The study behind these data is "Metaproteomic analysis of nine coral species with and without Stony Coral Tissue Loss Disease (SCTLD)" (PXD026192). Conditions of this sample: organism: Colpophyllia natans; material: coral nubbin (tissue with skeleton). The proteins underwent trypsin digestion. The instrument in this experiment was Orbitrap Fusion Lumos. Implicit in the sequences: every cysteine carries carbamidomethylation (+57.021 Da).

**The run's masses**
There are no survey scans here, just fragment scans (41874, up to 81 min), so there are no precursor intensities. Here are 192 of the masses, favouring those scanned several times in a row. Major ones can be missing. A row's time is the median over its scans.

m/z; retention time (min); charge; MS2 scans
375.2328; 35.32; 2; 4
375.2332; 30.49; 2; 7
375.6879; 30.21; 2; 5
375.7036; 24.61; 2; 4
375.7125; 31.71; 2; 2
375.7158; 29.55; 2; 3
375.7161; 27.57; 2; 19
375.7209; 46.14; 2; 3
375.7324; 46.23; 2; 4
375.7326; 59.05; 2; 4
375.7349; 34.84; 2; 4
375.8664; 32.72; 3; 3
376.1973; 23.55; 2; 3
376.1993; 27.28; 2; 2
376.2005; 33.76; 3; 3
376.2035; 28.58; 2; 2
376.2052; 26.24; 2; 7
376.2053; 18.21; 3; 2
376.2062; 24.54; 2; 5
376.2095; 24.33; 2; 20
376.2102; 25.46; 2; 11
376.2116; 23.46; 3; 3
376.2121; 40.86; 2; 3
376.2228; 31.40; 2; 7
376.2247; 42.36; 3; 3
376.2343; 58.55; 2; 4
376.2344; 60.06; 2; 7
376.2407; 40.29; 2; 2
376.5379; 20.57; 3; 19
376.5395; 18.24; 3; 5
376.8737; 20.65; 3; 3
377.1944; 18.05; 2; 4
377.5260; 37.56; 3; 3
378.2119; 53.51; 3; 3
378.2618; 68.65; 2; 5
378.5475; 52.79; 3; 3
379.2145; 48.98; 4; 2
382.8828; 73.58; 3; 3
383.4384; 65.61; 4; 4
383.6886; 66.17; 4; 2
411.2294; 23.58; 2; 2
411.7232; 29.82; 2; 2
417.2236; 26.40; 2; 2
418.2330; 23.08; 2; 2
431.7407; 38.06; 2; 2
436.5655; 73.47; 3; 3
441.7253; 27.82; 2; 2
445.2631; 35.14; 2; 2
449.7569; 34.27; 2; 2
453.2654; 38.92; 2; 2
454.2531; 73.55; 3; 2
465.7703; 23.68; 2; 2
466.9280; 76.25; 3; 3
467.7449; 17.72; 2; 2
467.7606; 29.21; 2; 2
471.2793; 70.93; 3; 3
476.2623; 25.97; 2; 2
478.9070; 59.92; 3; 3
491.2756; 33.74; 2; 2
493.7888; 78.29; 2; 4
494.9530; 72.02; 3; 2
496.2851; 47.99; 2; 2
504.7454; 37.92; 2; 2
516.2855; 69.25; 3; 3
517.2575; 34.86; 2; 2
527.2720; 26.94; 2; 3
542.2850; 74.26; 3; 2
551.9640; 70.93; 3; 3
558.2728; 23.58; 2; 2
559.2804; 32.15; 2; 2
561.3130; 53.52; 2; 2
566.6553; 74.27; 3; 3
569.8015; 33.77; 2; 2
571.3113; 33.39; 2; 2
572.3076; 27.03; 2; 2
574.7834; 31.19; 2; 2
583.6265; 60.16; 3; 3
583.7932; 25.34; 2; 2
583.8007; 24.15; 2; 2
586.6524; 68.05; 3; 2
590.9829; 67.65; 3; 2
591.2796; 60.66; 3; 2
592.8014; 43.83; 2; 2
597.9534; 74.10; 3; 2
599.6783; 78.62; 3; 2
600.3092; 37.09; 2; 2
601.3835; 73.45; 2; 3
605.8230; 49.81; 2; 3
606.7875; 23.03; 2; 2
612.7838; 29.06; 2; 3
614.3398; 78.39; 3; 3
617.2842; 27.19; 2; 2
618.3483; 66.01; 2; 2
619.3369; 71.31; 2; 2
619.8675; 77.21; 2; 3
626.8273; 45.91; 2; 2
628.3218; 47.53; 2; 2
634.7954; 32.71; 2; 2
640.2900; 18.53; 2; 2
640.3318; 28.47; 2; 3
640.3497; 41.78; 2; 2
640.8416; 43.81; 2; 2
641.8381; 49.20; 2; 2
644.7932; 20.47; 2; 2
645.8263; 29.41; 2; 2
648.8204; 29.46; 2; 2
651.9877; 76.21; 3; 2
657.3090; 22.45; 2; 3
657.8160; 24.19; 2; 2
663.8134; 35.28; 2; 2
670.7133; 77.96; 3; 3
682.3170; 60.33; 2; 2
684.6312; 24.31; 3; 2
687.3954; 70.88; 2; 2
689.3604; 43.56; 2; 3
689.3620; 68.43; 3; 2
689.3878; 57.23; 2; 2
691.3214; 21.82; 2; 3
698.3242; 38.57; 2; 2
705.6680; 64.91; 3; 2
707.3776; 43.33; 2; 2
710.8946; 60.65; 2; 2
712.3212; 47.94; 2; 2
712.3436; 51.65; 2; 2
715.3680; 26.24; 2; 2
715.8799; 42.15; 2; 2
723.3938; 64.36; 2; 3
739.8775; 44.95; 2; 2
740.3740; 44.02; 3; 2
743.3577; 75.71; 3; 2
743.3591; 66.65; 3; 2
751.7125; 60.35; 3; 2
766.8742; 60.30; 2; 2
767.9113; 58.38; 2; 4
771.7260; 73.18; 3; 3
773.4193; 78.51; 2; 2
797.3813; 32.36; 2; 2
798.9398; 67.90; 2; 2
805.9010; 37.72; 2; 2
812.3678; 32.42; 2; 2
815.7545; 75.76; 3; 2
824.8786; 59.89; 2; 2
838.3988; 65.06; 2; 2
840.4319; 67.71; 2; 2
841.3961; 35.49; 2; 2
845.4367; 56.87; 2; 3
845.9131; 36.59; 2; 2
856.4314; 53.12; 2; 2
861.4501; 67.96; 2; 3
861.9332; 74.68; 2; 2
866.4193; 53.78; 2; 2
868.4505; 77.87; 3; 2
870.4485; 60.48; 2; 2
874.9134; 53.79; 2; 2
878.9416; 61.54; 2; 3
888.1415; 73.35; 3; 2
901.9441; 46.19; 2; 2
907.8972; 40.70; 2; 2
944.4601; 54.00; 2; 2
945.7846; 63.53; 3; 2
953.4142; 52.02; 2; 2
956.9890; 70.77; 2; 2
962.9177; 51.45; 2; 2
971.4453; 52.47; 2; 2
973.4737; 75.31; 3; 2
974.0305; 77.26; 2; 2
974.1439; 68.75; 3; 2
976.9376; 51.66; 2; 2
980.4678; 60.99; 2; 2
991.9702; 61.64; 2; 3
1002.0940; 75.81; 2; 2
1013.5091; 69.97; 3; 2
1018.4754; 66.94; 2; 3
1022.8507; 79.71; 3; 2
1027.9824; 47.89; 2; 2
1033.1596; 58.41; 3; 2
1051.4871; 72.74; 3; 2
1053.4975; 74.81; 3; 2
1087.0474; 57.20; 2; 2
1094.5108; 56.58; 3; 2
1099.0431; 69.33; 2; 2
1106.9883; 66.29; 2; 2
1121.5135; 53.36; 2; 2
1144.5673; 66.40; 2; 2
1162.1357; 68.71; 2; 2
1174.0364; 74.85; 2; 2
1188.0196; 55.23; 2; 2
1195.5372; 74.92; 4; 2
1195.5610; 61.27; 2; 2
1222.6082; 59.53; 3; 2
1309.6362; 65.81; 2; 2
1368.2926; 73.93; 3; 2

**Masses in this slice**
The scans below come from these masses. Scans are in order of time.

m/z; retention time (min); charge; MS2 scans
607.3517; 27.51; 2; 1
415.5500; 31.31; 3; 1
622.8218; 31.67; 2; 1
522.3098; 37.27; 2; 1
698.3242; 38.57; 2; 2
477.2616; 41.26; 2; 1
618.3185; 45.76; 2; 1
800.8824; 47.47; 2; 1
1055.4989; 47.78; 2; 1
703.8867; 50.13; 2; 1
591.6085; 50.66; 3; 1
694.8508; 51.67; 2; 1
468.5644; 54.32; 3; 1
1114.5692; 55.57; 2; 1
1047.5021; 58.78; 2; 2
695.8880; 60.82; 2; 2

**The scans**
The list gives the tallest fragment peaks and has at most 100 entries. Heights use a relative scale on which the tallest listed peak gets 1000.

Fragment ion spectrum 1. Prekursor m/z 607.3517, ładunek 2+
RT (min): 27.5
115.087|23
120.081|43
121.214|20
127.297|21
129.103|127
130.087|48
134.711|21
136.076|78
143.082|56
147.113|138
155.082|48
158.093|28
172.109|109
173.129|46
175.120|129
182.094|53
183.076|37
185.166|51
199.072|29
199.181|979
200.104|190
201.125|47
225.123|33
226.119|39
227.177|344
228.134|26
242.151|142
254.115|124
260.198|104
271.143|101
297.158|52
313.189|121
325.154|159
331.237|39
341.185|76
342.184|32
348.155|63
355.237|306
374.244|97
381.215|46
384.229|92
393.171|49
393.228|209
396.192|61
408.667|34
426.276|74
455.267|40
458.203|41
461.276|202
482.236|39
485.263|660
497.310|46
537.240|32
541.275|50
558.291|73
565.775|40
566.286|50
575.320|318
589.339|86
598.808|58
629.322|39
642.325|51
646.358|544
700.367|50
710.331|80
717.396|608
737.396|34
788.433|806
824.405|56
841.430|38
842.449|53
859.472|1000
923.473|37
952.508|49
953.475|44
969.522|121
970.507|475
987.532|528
Best candidate: LIQAAAANSNLK
P(correct): 99%
What each peak is:
| m/z | ion |
|---|---|
| 115.087 | AA-CO internal |
| 129.103 | y1-H2O |
| 130.087 | y1-NH3 |
| 143.082 | AA internal |
| 147.113 | y1 |
| 172.109 | QA-CO internal |
| 199.181 | a2 |
| 200.104 | QA internal |
| 227.177 | b2 |
| 228.134 | NL internal |
| 242.151 | IQ internal |
| 260.198 | y2 |
| 271.143 | QAA internal |
| 313.189 | IQA internal |
| 355.237 | b3 |
| 374.244 | y3 |
| 384.229 | IQAA internal |
| 426.276 | b4 |
| 461.276 | y4 |
| 485.263 | y10-H2O++ |
| 497.310 | b5 |
| 558.291 | y5-NH3 |
| 575.320 | y5 |
| 646.358 | y6 |
| 700.367 | y7-NH3 |
| 717.396 | y7 |
| 788.433 | y8 |
| 842.449 | y9-NH3 |
| 859.472 | y9 |
| 969.522 | y10-H2O |
| 970.507 | y10-NH3 |
| 987.532 | y10 |

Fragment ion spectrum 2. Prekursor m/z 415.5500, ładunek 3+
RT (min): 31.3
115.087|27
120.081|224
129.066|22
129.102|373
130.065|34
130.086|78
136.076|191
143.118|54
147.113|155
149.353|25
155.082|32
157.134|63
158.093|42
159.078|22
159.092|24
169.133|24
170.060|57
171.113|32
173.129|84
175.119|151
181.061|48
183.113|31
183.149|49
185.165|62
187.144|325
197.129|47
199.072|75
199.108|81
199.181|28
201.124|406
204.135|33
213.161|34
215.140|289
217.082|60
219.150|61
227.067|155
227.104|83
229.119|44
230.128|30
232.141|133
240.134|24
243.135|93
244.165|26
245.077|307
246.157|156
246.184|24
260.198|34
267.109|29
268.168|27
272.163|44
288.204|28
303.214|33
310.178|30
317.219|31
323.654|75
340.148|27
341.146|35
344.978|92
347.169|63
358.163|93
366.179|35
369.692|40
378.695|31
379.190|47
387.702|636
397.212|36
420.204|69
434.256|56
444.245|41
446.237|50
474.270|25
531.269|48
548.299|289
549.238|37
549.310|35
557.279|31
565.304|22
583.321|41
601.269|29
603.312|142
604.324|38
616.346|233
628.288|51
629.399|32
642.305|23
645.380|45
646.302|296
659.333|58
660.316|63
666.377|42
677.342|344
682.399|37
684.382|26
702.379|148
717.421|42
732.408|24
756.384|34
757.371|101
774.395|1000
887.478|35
Best candidate: LEDLPENMRK
P(correct): 99%
What each peak is:
| m/z | ion |
|---|---|
| 129.102 | y1-H2O |
| 130.086 | y1-NH3 |
| 147.113 | y1 |
| 215.140 | a2 |
| 243.135 | b2 |
| 303.214 | y2 |
| 340.148 | b3-H2O |
| 341.146 | PEN internal |
| 358.163 | b3 |
| 378.695 | y6-H2O++ |
| 379.190 | y6-NH3++ |
| 387.702 | y6++ |
| 434.256 | y3 |
| 444.245 | y7++ |
| 531.269 | y4-NH3 |
| 548.299 | y4 |
| 557.279 | y9-H2O++ |
| 628.288 | PENMR internal |
| 659.333 | y5-H2O |
| 660.316 | y5-NH3 |
| 677.342 | y5 |
| 756.384 | y6-H2O |
| 757.371 | y6-NH3 |
| 774.395 | y6 |
| 887.478 | y7 |

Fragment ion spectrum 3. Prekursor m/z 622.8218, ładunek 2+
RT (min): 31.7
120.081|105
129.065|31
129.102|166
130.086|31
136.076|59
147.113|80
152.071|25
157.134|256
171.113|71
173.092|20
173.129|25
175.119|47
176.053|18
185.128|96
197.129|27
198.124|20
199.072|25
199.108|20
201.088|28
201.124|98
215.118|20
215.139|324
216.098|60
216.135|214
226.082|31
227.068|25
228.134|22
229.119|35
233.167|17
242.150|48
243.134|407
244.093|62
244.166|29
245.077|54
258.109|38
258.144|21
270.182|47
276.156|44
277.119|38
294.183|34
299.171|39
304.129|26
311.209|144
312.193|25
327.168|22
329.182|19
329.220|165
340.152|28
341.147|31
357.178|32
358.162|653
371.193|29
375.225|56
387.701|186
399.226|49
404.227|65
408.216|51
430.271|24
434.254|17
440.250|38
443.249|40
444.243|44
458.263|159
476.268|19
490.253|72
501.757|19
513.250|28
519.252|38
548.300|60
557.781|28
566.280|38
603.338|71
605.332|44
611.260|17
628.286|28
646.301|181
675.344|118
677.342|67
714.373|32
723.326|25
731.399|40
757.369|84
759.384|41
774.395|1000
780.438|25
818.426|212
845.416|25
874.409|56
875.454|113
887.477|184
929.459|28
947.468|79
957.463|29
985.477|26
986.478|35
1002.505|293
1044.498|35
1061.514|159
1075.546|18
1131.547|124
Same neutral mass as scan 2, in a different charge state and at about the same time. The peaks in common include scan 2's y1, y3, y4, y5, y6, y6++, y7 and y7++.
Best candidate: LEDLPENMRK
P(correct): 99%
What each peak is:
| m/z | ion |
|---|---|
| 129.102 | y1-H2O |
| 130.086 | y1-NH3 |
| 147.113 | y1 |
| 201.124 | DL-CO internal |
| 215.139 | a2 |
| 216.098 | EN-CO internal |
| 226.082 | EN-H2O internal |
| 227.068 | ED-H2O internal |
| 229.119 | DL internal |
| 243.134 | b2 |
| 244.093 | EN internal |
| 245.077 | ED internal |
| 340.152 | b3-H2O |
| 341.147 | PEN internal |
| 358.162 | b3 |
| 387.701 | y6++ |
| 434.254 | y3 |
| 444.243 | y7++ |
| 501.757 | y8++ |
| 548.300 | y4 |
| 566.280 | y9++ |
| 628.286 | PENMR internal |
| 677.342 | y5 |
| 757.369 | y6-NH3 |
| 774.395 | y6 |
| 887.477 | y7 |
| 985.477 | y8-NH3 |
| 1002.505 | y8 |
| 1131.547 | y9 |

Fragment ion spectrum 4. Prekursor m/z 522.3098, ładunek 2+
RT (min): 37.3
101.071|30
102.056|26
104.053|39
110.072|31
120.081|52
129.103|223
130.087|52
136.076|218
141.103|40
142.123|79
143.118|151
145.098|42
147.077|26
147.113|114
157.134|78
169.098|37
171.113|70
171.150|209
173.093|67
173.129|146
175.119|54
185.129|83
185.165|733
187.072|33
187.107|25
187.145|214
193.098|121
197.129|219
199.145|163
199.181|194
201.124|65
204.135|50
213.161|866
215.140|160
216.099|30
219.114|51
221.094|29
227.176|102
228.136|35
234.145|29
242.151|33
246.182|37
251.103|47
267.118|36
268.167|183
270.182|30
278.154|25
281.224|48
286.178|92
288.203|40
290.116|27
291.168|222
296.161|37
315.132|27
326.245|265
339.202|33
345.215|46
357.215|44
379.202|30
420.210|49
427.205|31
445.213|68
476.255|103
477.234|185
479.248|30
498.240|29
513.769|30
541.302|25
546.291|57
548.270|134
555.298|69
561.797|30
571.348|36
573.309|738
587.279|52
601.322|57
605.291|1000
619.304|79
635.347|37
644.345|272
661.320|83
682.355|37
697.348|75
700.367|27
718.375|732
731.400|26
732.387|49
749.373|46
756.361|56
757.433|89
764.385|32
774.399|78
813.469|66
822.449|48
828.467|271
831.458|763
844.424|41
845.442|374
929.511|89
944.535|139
Best candidate: VLLLGAGESGK
P(correct): 99%
What each peak is:
| m/z | ion |
|---|---|
| 102.056 | imm. E |
| 129.103 | y1-H2O |
| 130.087 | y1-NH3 |
| 143.118 | LG-CO internal |
| 147.113 | y1 |
| 171.113 | LG internal |
| 185.165 | a2 |
| 187.072 | GE internal |
| 187.107 | y2-NH3 |
| 199.181 | LL-CO internal |
| 204.135 | y2 |
| 213.161 | b2 |
| 227.176 | LL internal |
| 242.151 | LGA internal |
| 291.168 | y3 |
| 315.132 | GAGE internal |
| 326.245 | b3 |
| 420.210 | y4 |
| 477.234 | y5 |
| 548.270 | y6 |
| 587.279 | y7-H2O |
| 605.291 | y7 |
| 700.367 | y8-H2O |
| 718.375 | y8 |
| 831.458 | y9 |

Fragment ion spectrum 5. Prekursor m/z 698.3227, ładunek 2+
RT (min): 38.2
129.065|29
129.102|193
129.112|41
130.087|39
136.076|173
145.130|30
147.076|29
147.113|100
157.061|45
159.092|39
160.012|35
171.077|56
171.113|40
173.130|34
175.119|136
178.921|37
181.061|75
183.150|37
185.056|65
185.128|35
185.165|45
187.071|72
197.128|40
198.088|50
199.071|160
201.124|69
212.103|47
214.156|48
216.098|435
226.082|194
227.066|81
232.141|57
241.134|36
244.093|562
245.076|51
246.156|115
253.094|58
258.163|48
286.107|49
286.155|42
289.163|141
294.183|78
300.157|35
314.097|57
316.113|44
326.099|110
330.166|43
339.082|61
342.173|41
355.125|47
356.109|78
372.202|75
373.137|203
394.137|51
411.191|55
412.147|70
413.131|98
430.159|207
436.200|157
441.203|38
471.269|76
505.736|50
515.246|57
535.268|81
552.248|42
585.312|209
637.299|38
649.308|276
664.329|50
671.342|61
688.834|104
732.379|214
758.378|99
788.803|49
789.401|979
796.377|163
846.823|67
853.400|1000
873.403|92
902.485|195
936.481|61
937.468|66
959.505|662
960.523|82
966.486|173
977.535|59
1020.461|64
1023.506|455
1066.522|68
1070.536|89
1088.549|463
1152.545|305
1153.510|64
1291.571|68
Best candidate: NEEGLGFNVM[Oxidation]GGR
P(correct): 99%
What each peak is:
| m/z | ion |
|---|---|
| 171.113 | GL internal |
| 175.119 | y1 |
| 187.071 | EG internal |
| 216.098 | a2 |
| 226.082 | b2-H2O |
| 227.066 | b2-NH3 |
| 232.141 | y2 |
| 244.093 | b2 |
| 289.163 | y3 |
| 300.157 | EGL internal |
| 316.113 | EEG internal |
| 355.125 | b3-H2O |
| 356.109 | b3-NH3 |
| 372.202 | y4-CH4SO |
| 373.137 | b3 |
| 412.147 | b4-H2O |
| 413.131 | b4-NH3 |
| 430.159 | b4 |
| 436.200 | y4 |
| 471.269 | y5-CH4SO |
| 535.268 | y5 |
| 585.312 | y6-CH4SO |
| 649.308 | y6 |
| 732.379 | y7-CH4SO |
| 789.401 | y8-CH4SO |
| 796.377 | y7 |
| 853.400 | y8 |
| 902.485 | y9-CH4SO |
| 959.505 | y10-CH4SO |
| 966.486 | y9 |
| 1023.506 | y10 |
| 1088.549 | y11-CH4SO |
| 1152.545 | y11 |

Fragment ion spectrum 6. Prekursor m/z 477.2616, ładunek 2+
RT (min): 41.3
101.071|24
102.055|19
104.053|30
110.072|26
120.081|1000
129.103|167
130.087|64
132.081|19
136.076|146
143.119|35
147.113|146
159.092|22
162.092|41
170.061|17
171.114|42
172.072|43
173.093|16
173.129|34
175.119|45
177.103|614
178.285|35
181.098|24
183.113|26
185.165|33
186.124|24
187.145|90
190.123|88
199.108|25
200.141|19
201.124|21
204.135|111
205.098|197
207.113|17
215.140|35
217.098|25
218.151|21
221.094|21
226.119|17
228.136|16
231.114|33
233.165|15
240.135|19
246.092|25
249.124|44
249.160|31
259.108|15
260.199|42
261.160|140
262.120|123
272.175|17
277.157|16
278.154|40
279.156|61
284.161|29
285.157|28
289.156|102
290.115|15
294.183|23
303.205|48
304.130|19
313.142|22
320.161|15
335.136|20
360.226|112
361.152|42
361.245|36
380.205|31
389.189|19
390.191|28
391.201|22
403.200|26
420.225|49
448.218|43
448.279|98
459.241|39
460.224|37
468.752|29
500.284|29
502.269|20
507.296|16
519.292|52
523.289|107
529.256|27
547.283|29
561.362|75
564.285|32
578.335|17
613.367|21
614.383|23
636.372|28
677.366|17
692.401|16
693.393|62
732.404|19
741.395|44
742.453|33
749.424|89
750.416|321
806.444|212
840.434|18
Best candidate: FGGMISTLK
P(correct): 99%
What each peak is:
| m/z | ion |
|---|---|
| 104.053 | imm. M |
| 120.081 | imm. F |
| 129.103 | y1-H2O |
| 130.087 | y1-NH3 |
| 147.113 | y1 |
| 173.129 | IS-CO internal |
| 177.103 | a2 |
| 183.113 | IS-H2O internal |
| 187.145 | TL-CO internal |
| 201.124 | IS internal |
| 205.098 | b2 |
| 215.140 | TL internal |
| 246.092 | GGM internal |
| 260.199 | y2 |
| 262.120 | b3 |
| 361.245 | y3 |
| 389.189 | GMIS internal |
| 448.279 | y4 |
| 468.752 | precursor-NH3++ |
| 561.362 | y5 |
| 692.401 | y6 |
| 732.404 | y7-NH3 |
| 749.424 | y7 |
| 806.444 | y8 |
Likely interfering peptide: GFGGIYGVGK, charge 2, m/z 477.76; its peaks: y2 204.135, y3 303.205, y4 360.226, y5 523.289, y6 636.372, y7 693.393, y8 750.416

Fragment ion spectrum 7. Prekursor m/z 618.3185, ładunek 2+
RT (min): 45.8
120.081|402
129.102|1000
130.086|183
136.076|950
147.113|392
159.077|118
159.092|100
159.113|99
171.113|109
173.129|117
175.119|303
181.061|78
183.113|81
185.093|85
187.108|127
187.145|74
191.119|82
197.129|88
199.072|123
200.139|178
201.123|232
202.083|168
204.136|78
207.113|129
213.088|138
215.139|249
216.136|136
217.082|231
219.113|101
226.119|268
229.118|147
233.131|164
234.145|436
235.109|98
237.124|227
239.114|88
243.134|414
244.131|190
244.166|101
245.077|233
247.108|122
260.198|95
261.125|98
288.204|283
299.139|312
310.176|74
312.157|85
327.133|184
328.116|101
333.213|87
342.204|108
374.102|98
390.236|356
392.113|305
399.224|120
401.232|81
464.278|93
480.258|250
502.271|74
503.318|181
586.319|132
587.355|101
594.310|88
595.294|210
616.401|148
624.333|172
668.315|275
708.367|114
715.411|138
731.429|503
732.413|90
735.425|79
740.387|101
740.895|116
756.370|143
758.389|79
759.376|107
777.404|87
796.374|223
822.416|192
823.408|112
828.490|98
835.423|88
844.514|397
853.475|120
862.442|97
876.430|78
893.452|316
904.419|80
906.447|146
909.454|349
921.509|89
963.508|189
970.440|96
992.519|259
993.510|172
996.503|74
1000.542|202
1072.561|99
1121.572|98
Best candidate: DEM[Oxidation]IDIIGVSK
P(correct): 99%
What each peak is:
| m/z | ion |
|---|---|
| 129.102 | y1-H2O |
| 130.086 | y1-NH3 |
| 147.113 | y1 |
| 216.136 | y2-H2O |
| 217.082 | a2 |
| 226.119 | GVS-H2O internal |
| 234.145 | y2 |
| 244.131 | GVS internal |
| 245.077 | b2 |
| 328.116 | b3-CH4SO |
| 333.213 | y3 |
| 342.204 | IDI internal |
| 374.102 | b3-H2O |
| 390.236 | y4 |
| 392.113 | b3 |
| 399.224 | DIIG internal |
| 503.318 | y5 |
| 616.401 | y6 |
| 731.429 | y7 |
| 844.514 | y8 |

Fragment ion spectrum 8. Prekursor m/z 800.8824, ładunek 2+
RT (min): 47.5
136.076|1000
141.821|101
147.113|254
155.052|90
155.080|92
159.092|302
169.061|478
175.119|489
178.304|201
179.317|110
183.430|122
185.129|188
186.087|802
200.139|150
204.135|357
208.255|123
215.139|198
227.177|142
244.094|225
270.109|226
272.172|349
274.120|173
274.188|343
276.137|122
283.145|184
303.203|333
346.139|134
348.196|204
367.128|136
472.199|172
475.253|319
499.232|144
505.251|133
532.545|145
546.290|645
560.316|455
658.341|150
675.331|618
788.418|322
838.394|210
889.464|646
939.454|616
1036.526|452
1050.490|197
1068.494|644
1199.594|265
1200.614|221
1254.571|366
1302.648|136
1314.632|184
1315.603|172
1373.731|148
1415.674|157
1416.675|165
Best candidate: GQTDYFTLEAGDVGK
P(correct): 99%
What each peak is:
| m/z | ion |
|---|---|
| 136.076 | imm. Y |
| 147.113 | y1 |
| 169.061 | b2-NH3 |
| 186.087 | b2 |
| 204.135 | y2 |
| 215.139 | TL internal |
| 244.094 | AGD internal |
| 270.109 | b3-NH3 |
| 303.203 | y3 |
| 475.253 | y5 |
| 546.290 | y6 |
| 675.331 | y7 |
| 788.418 | y8 |
| 889.464 | y9 |
| 1036.526 | y10 |
| 1199.594 | y11 |
| 1314.632 | y12 |
| 1415.674 | y13 |
| 1416.675 | y13 iso1 |

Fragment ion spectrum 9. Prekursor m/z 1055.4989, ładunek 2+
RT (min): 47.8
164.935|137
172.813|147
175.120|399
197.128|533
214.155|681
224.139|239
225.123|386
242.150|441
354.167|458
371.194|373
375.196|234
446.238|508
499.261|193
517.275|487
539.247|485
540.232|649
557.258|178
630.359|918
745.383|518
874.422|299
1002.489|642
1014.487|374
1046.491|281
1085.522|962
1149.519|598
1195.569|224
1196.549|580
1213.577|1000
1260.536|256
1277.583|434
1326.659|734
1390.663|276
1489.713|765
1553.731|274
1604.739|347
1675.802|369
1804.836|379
Best candidate: QLEADYLQM[Oxidation]QEDLAAAER
P(correct): 99%
What each peak is:
| m/z | ion |
|---|---|
| 175.120 | y1 |
| 214.155 | a2 |
| 224.139 | b2-H2O |
| 225.123 | b2-NH3 |
| 242.150 | b2 |
| 354.167 | b3-NH3 |
| 371.194 | b3 |
| 375.196 | y3 |
| 446.238 | y4 |
| 499.261 | y5-H2O |
| 517.275 | y5 |
| 539.247 | b5-H2O |
| 540.232 | b5-NH3 |
| 557.258 | b5 |
| 630.359 | y6 |
| 745.383 | y7 |
| 874.422 | y8 |
| 1002.489 | y9 |
| 1046.491 | precursor-H2O++ |
| 1085.522 | y10-CH4SO |
| 1149.519 | y10 |
| 1213.577 | y11-CH4SO |
| 1260.536 | y11-NH3 |
| 1277.583 | y11 |
| 1390.663 | y12 |
| 1553.731 | y13 |
| 1675.802 | y15-CH4SO |
| 1804.836 | y16-CH4SO |

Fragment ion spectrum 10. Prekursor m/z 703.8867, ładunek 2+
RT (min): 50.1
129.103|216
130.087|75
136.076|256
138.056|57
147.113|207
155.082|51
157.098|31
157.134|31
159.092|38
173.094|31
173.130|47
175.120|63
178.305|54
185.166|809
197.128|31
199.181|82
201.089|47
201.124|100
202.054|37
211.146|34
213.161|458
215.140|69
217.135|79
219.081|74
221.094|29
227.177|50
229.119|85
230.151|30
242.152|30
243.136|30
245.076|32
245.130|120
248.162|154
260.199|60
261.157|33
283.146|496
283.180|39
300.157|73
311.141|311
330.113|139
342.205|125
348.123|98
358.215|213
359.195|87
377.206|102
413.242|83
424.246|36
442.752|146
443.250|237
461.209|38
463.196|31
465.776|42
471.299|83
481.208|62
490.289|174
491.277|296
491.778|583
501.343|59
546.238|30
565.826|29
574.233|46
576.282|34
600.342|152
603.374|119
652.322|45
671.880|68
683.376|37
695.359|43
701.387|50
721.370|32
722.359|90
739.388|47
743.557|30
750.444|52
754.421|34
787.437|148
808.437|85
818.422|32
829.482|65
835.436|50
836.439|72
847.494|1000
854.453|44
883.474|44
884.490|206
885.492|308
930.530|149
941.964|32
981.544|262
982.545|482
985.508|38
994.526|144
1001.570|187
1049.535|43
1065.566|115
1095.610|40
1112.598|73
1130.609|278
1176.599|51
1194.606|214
Best candidate: LVEAM[Oxidation]PFLLETK
P(correct): 99%
What each peak is:
| m/z | ion |
|---|---|
| 129.103 | y1-H2O |
| 130.087 | y1-NH3 |
| 147.113 | y1 |
| 185.166 | a2 |
| 213.161 | b2 |
| 230.151 | y2-H2O |
| 248.162 | y2 |
| 300.157 | VEA internal |
| 330.113 | EAM[Oxidation]-H2O internal |
| 342.205 | b3 |
| 348.123 | EAM[Oxidation] internal |
| 358.215 | PFL internal |
| 359.195 | y3-H2O |
| 377.206 | y3 |
| 413.242 | b4 |
| 424.246 | y7++ |
| 471.299 | PFLL internal |
| 490.289 | y4 |
| 600.342 | PFLLE internal |
| 603.374 | y5 |
| 701.387 | PFLLET internal |
| 750.444 | y6 |
| 829.482 | y7-H2O |
| 847.494 | y7 |
| 930.530 | y8-CH4SO |
| 994.526 | y8 |
| 1001.570 | y9-CH4SO |
| 1065.566 | y9 |
| 1095.610 | b10-CH4SO |
| 1130.609 | y10-CH4SO |
| 1176.599 | y10-H2O |
| 1194.606 | y10 |

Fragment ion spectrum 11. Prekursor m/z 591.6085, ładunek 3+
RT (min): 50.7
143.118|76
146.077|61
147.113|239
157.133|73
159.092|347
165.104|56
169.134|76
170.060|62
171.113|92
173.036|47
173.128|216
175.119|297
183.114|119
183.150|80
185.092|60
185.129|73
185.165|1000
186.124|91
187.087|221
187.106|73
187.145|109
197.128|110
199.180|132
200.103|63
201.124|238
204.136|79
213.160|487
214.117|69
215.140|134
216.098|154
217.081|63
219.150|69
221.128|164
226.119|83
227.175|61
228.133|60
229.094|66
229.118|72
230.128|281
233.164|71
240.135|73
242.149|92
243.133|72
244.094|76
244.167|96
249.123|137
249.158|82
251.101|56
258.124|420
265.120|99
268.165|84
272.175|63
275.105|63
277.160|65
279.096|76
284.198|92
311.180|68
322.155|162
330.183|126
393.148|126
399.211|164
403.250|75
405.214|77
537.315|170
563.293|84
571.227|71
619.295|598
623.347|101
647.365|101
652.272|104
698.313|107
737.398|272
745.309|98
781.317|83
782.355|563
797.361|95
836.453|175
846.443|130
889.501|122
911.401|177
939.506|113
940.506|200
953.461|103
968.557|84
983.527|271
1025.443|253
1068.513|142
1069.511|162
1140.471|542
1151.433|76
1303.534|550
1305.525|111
Best candidate: IVAWYDNEYGYSHR
P(correct): 99%
What each peak is:
| m/z | ion |
|---|---|
| 159.092 | imm. W |
| 175.119 | y1 |
| 185.165 | a2 |
| 213.160 | b2 |
| 284.198 | b3 |
| 399.211 | y3 |
| 619.295 | y5 |
| 652.272 | y10++ |
| 745.309 | y11++ |
| 782.355 | y6 |
| 911.401 | y7 |
| 1025.443 | y8 |
| 1140.471 | y9 |
| 1303.534 | y10 |

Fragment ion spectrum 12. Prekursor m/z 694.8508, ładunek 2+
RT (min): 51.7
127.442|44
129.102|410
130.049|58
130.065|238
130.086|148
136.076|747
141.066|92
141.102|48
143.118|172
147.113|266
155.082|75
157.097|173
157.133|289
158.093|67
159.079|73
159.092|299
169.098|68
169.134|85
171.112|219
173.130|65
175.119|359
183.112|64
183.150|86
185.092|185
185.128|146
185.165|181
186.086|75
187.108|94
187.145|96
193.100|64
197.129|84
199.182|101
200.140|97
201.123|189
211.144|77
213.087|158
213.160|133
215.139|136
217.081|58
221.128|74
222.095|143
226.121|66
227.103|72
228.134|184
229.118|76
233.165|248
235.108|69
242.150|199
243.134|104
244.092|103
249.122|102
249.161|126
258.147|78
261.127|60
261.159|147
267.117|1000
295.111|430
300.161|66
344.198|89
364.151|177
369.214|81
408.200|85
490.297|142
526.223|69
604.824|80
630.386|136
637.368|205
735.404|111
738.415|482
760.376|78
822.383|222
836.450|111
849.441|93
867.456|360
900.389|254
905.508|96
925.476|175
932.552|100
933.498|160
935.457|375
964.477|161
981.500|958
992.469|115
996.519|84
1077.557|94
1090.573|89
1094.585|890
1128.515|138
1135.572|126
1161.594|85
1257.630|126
Best candidate: MYLNETFTTLR
P(correct): 99%
What each peak is:
| m/z | ion |
|---|---|
| 136.076 | imm. Y |
| 158.093 | y1-NH3 |
| 175.119 | y1 |
| 267.117 | a2 |
| 295.111 | b2 |
| 490.297 | y4 |
| 637.368 | y5 |
| 738.415 | y6 |
| 849.441 | y7-H2O |
| 867.456 | y7 |
| 964.477 | y8-NH3 |
| 981.500 | y8 |
| 1077.557 | y9-NH3 |
| 1094.585 | y9 |

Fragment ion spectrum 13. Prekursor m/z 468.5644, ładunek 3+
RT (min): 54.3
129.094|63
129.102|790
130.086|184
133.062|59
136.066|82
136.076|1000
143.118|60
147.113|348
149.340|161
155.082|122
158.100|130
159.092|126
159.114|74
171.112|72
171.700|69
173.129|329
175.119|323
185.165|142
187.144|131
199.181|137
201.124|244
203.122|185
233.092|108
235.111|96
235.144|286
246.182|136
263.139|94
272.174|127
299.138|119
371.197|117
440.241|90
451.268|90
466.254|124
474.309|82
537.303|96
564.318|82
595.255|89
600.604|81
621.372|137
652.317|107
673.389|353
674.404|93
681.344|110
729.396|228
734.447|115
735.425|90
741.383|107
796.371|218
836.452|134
Best candidate: no confident match

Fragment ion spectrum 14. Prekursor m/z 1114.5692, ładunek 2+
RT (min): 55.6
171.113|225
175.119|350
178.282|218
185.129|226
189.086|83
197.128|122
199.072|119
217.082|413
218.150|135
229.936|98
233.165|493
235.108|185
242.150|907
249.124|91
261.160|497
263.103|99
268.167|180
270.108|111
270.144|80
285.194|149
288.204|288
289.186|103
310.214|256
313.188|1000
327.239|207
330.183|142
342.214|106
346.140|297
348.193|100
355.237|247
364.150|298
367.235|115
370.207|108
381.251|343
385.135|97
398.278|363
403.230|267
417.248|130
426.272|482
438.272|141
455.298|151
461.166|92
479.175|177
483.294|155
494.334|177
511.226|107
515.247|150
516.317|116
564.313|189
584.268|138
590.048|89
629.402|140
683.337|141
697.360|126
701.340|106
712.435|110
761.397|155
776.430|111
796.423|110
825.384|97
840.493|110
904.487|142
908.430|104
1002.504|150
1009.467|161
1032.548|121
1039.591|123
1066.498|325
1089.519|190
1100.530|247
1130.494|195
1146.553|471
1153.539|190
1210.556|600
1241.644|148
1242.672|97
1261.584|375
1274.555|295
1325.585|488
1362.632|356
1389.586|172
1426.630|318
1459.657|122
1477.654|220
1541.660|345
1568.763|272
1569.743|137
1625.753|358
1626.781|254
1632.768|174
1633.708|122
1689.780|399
Best candidate: LGALALGPDDSDAQQM[Oxidation]LLNAAK
P(correct): 99%
What each peak is:
| m/z | ion |
|---|---|
| 171.113 | b2 |
| 218.150 | y2 |
| 242.150 | b3 |
| 289.186 | y3 |
| 327.239 | a4 |
| 355.237 | b4 |
| 398.278 | a5 |
| 403.230 | y4 |
| 426.272 | b5 |
| 516.317 | y5 |
| 629.402 | y6 |
| 712.435 | y7-CH4SO |
| 776.430 | y7 |
| 840.493 | y8-CH4SO |
| 904.487 | y8 |
| 1032.548 | y9 |
| 1039.591 | y10-CH4SO |
| 1241.644 | y12-CH4SO |
| 1568.763 | y15-CH4SO |
| 1632.768 | y15 |
| 1689.780 | y16 |

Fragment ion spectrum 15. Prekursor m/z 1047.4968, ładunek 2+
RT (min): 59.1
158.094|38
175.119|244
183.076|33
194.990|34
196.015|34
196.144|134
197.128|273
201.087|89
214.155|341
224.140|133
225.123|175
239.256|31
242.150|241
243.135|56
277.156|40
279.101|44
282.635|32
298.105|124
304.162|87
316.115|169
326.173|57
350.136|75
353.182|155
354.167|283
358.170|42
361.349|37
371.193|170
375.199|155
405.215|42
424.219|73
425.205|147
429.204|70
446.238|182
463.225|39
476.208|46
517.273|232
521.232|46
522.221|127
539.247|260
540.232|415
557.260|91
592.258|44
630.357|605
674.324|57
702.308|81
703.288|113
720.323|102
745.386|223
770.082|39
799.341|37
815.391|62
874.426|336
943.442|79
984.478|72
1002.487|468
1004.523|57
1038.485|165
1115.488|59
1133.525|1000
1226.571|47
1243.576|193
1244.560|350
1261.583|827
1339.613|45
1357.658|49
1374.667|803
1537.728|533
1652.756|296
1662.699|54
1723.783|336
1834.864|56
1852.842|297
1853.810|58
Against scan 9, the neutral mass is about 16.00 Da lighter. Shared peaks include scan 9's y1, y3, y4, y5, y6, y7, y8 and y9. Moved by the same mass: that scan's y10 to 1133.525, y11 to 1261.583, y12 to 1374.667, y13 to 1537.728.
Best candidate: QLEADYLQMQEDLAAAER
P(correct): 99%
What each peak is:
| m/z | ion |
|---|---|
| 158.094 | y1-NH3 |
| 175.119 | y1 |
| 183.076 | EA-H2O internal |
| 201.087 | EA internal |
| 214.155 | a2 |
| 224.140 | b2-H2O |
| 225.123 | b2-NH3 |
| 242.150 | b2 |
| 243.135 | LE internal |
| 277.156 | YL internal |
| 298.105 | EAD-H2O internal |
| 304.162 | y2 |
| 316.115 | EAD internal |
| 350.136 | ADY internal |
| 353.182 | b3-H2O |
| 354.167 | b3-NH3 |
| 358.170 | y3-NH3 |
| 371.193 | b3 |
| 375.199 | y3 |
| 405.215 | YLQ internal |
| 424.219 | b4-H2O |
| 425.205 | b4-NH3 |
| 446.238 | y4 |
| 517.273 | y5 |
| 539.247 | b5-H2O |
| 540.232 | b5-NH3 |
| 557.260 | b5 |
| 630.357 | y6 |
| 702.308 | b6-H2O |
| 703.288 | b6-NH3 |
| 720.323 | b6 |
| 745.386 | y7 |
| 815.391 | b7-H2O |
| 874.426 | y8 |
| 984.478 | y9-H2O |
| 1002.487 | y9 |
| 1038.485 | precursor-H2O++ |
| 1133.525 | y10 |
| 1243.576 | y11-H2O |
| 1244.560 | y11-NH3 |
| 1261.583 | y11 |
| 1374.667 | y12 |
| 1537.728 | y13 |
| 1652.756 | y14 |
| 1723.783 | y15 |
| 1852.842 | y16 |

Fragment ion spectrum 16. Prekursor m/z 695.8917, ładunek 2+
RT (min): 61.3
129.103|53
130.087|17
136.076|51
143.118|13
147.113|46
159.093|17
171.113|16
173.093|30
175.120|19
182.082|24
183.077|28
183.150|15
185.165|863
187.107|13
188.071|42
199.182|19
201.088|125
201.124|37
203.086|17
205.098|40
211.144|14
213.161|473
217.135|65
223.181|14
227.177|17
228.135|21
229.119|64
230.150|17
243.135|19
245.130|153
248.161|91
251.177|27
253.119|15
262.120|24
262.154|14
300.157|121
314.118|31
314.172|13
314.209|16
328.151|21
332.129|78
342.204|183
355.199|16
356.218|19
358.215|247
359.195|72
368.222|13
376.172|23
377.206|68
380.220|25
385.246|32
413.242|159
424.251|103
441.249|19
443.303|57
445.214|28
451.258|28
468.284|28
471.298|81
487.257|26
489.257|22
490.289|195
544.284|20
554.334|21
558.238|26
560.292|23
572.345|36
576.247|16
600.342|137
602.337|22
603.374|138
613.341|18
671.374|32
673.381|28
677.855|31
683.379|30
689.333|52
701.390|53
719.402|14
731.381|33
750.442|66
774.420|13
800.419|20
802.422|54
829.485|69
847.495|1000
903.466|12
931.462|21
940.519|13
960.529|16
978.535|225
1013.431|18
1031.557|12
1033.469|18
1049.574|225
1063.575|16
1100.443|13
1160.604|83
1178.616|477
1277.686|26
Against scan 10, this peptide measures about 15.99 Da lighter. Shared peaks include that scan's y1, y2, y3, y4, y5, y6, y7 and y7++. Moved by the same mass: scan 10's y8 to 978.535, y9 to 1049.574, y10 to 1178.616.
Best candidate: LVEAMPFLLETK
P(correct): 99%
What each peak is:
| m/z | ion |
|---|---|
| 129.103 | y1-H2O |
| 130.087 | y1-NH3 |
| 147.113 | y1 |
| 173.093 | EA-CO internal |
| 183.077 | EA-H2O internal |
| 185.165 | a2 |
| 199.182 | LL-CO internal |
| 201.088 | EA internal |
| 201.124 | VE-CO internal |
| 203.086 | AM internal |
| 213.161 | b2 |
| 217.135 | PF-CO internal |
| 227.177 | LL internal |
| 229.119 | VE internal |
| 230.150 | y2-H2O |
| 243.135 | LE internal |
| 245.130 | PF internal |
| 248.161 | y2 |
| 300.157 | VEA internal |
| 314.118 | EAM-H2O internal |
| 314.209 | a3 |
| 332.129 | EAM internal |
| 342.204 | b3 |
| 356.218 | LLE internal |
| 358.215 | PFL internal |
| 359.195 | y3-H2O |
| 376.172 | MPF internal |
| 377.206 | y3 |
| 385.246 | a4 |
| 413.242 | b4 |
| 424.251 | y7++ |
| 471.298 | PFLL internal |
| 489.257 | MPFL internal |
| 490.289 | y4 |
| 544.284 | b5 |
| 600.342 | PFLLE internal |
| 603.374 | y5 |
| 701.390 | PFLLET internal |
| 750.442 | y6 |
| 829.485 | y7-H2O |
| 847.495 | y7 |
| 960.529 | y8-H2O |
| 978.535 | y8 |
| 1031.557 | y9-H2O |
| 1049.574 | y9 |
| 1160.604 | y10-H2O |
| 1178.616 | y10 |
| 1277.686 | y11 |

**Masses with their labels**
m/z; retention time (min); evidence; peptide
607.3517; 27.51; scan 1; LIQAAAANSNLK
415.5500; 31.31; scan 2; LEDLPENMRK
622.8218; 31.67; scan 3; LEDLPENMRK
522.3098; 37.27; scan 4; VLLLGAGESGK
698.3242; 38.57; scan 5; NEEGLGFNVM[Oxidation]GGR
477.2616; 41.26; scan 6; FGGMISTLK
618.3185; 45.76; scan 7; DEM[Oxidation]IDIIGVSK
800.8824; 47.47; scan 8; GQTDYFTLEAGDVGK
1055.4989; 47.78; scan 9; QLEADYLQM[Oxidation]QEDLAAAER
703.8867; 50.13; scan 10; LVEAM[Oxidation]PFLLETK
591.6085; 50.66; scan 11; IVAWYDNEYGYSHR
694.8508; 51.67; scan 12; MYLNETFTTLR
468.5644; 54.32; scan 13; no label
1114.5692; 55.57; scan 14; LGALALGPDDSDAQQM[Oxidation]LLNAAK
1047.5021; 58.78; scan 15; QLEADYLQMQEDLAAAER
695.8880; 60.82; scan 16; LVEAMPFLLETK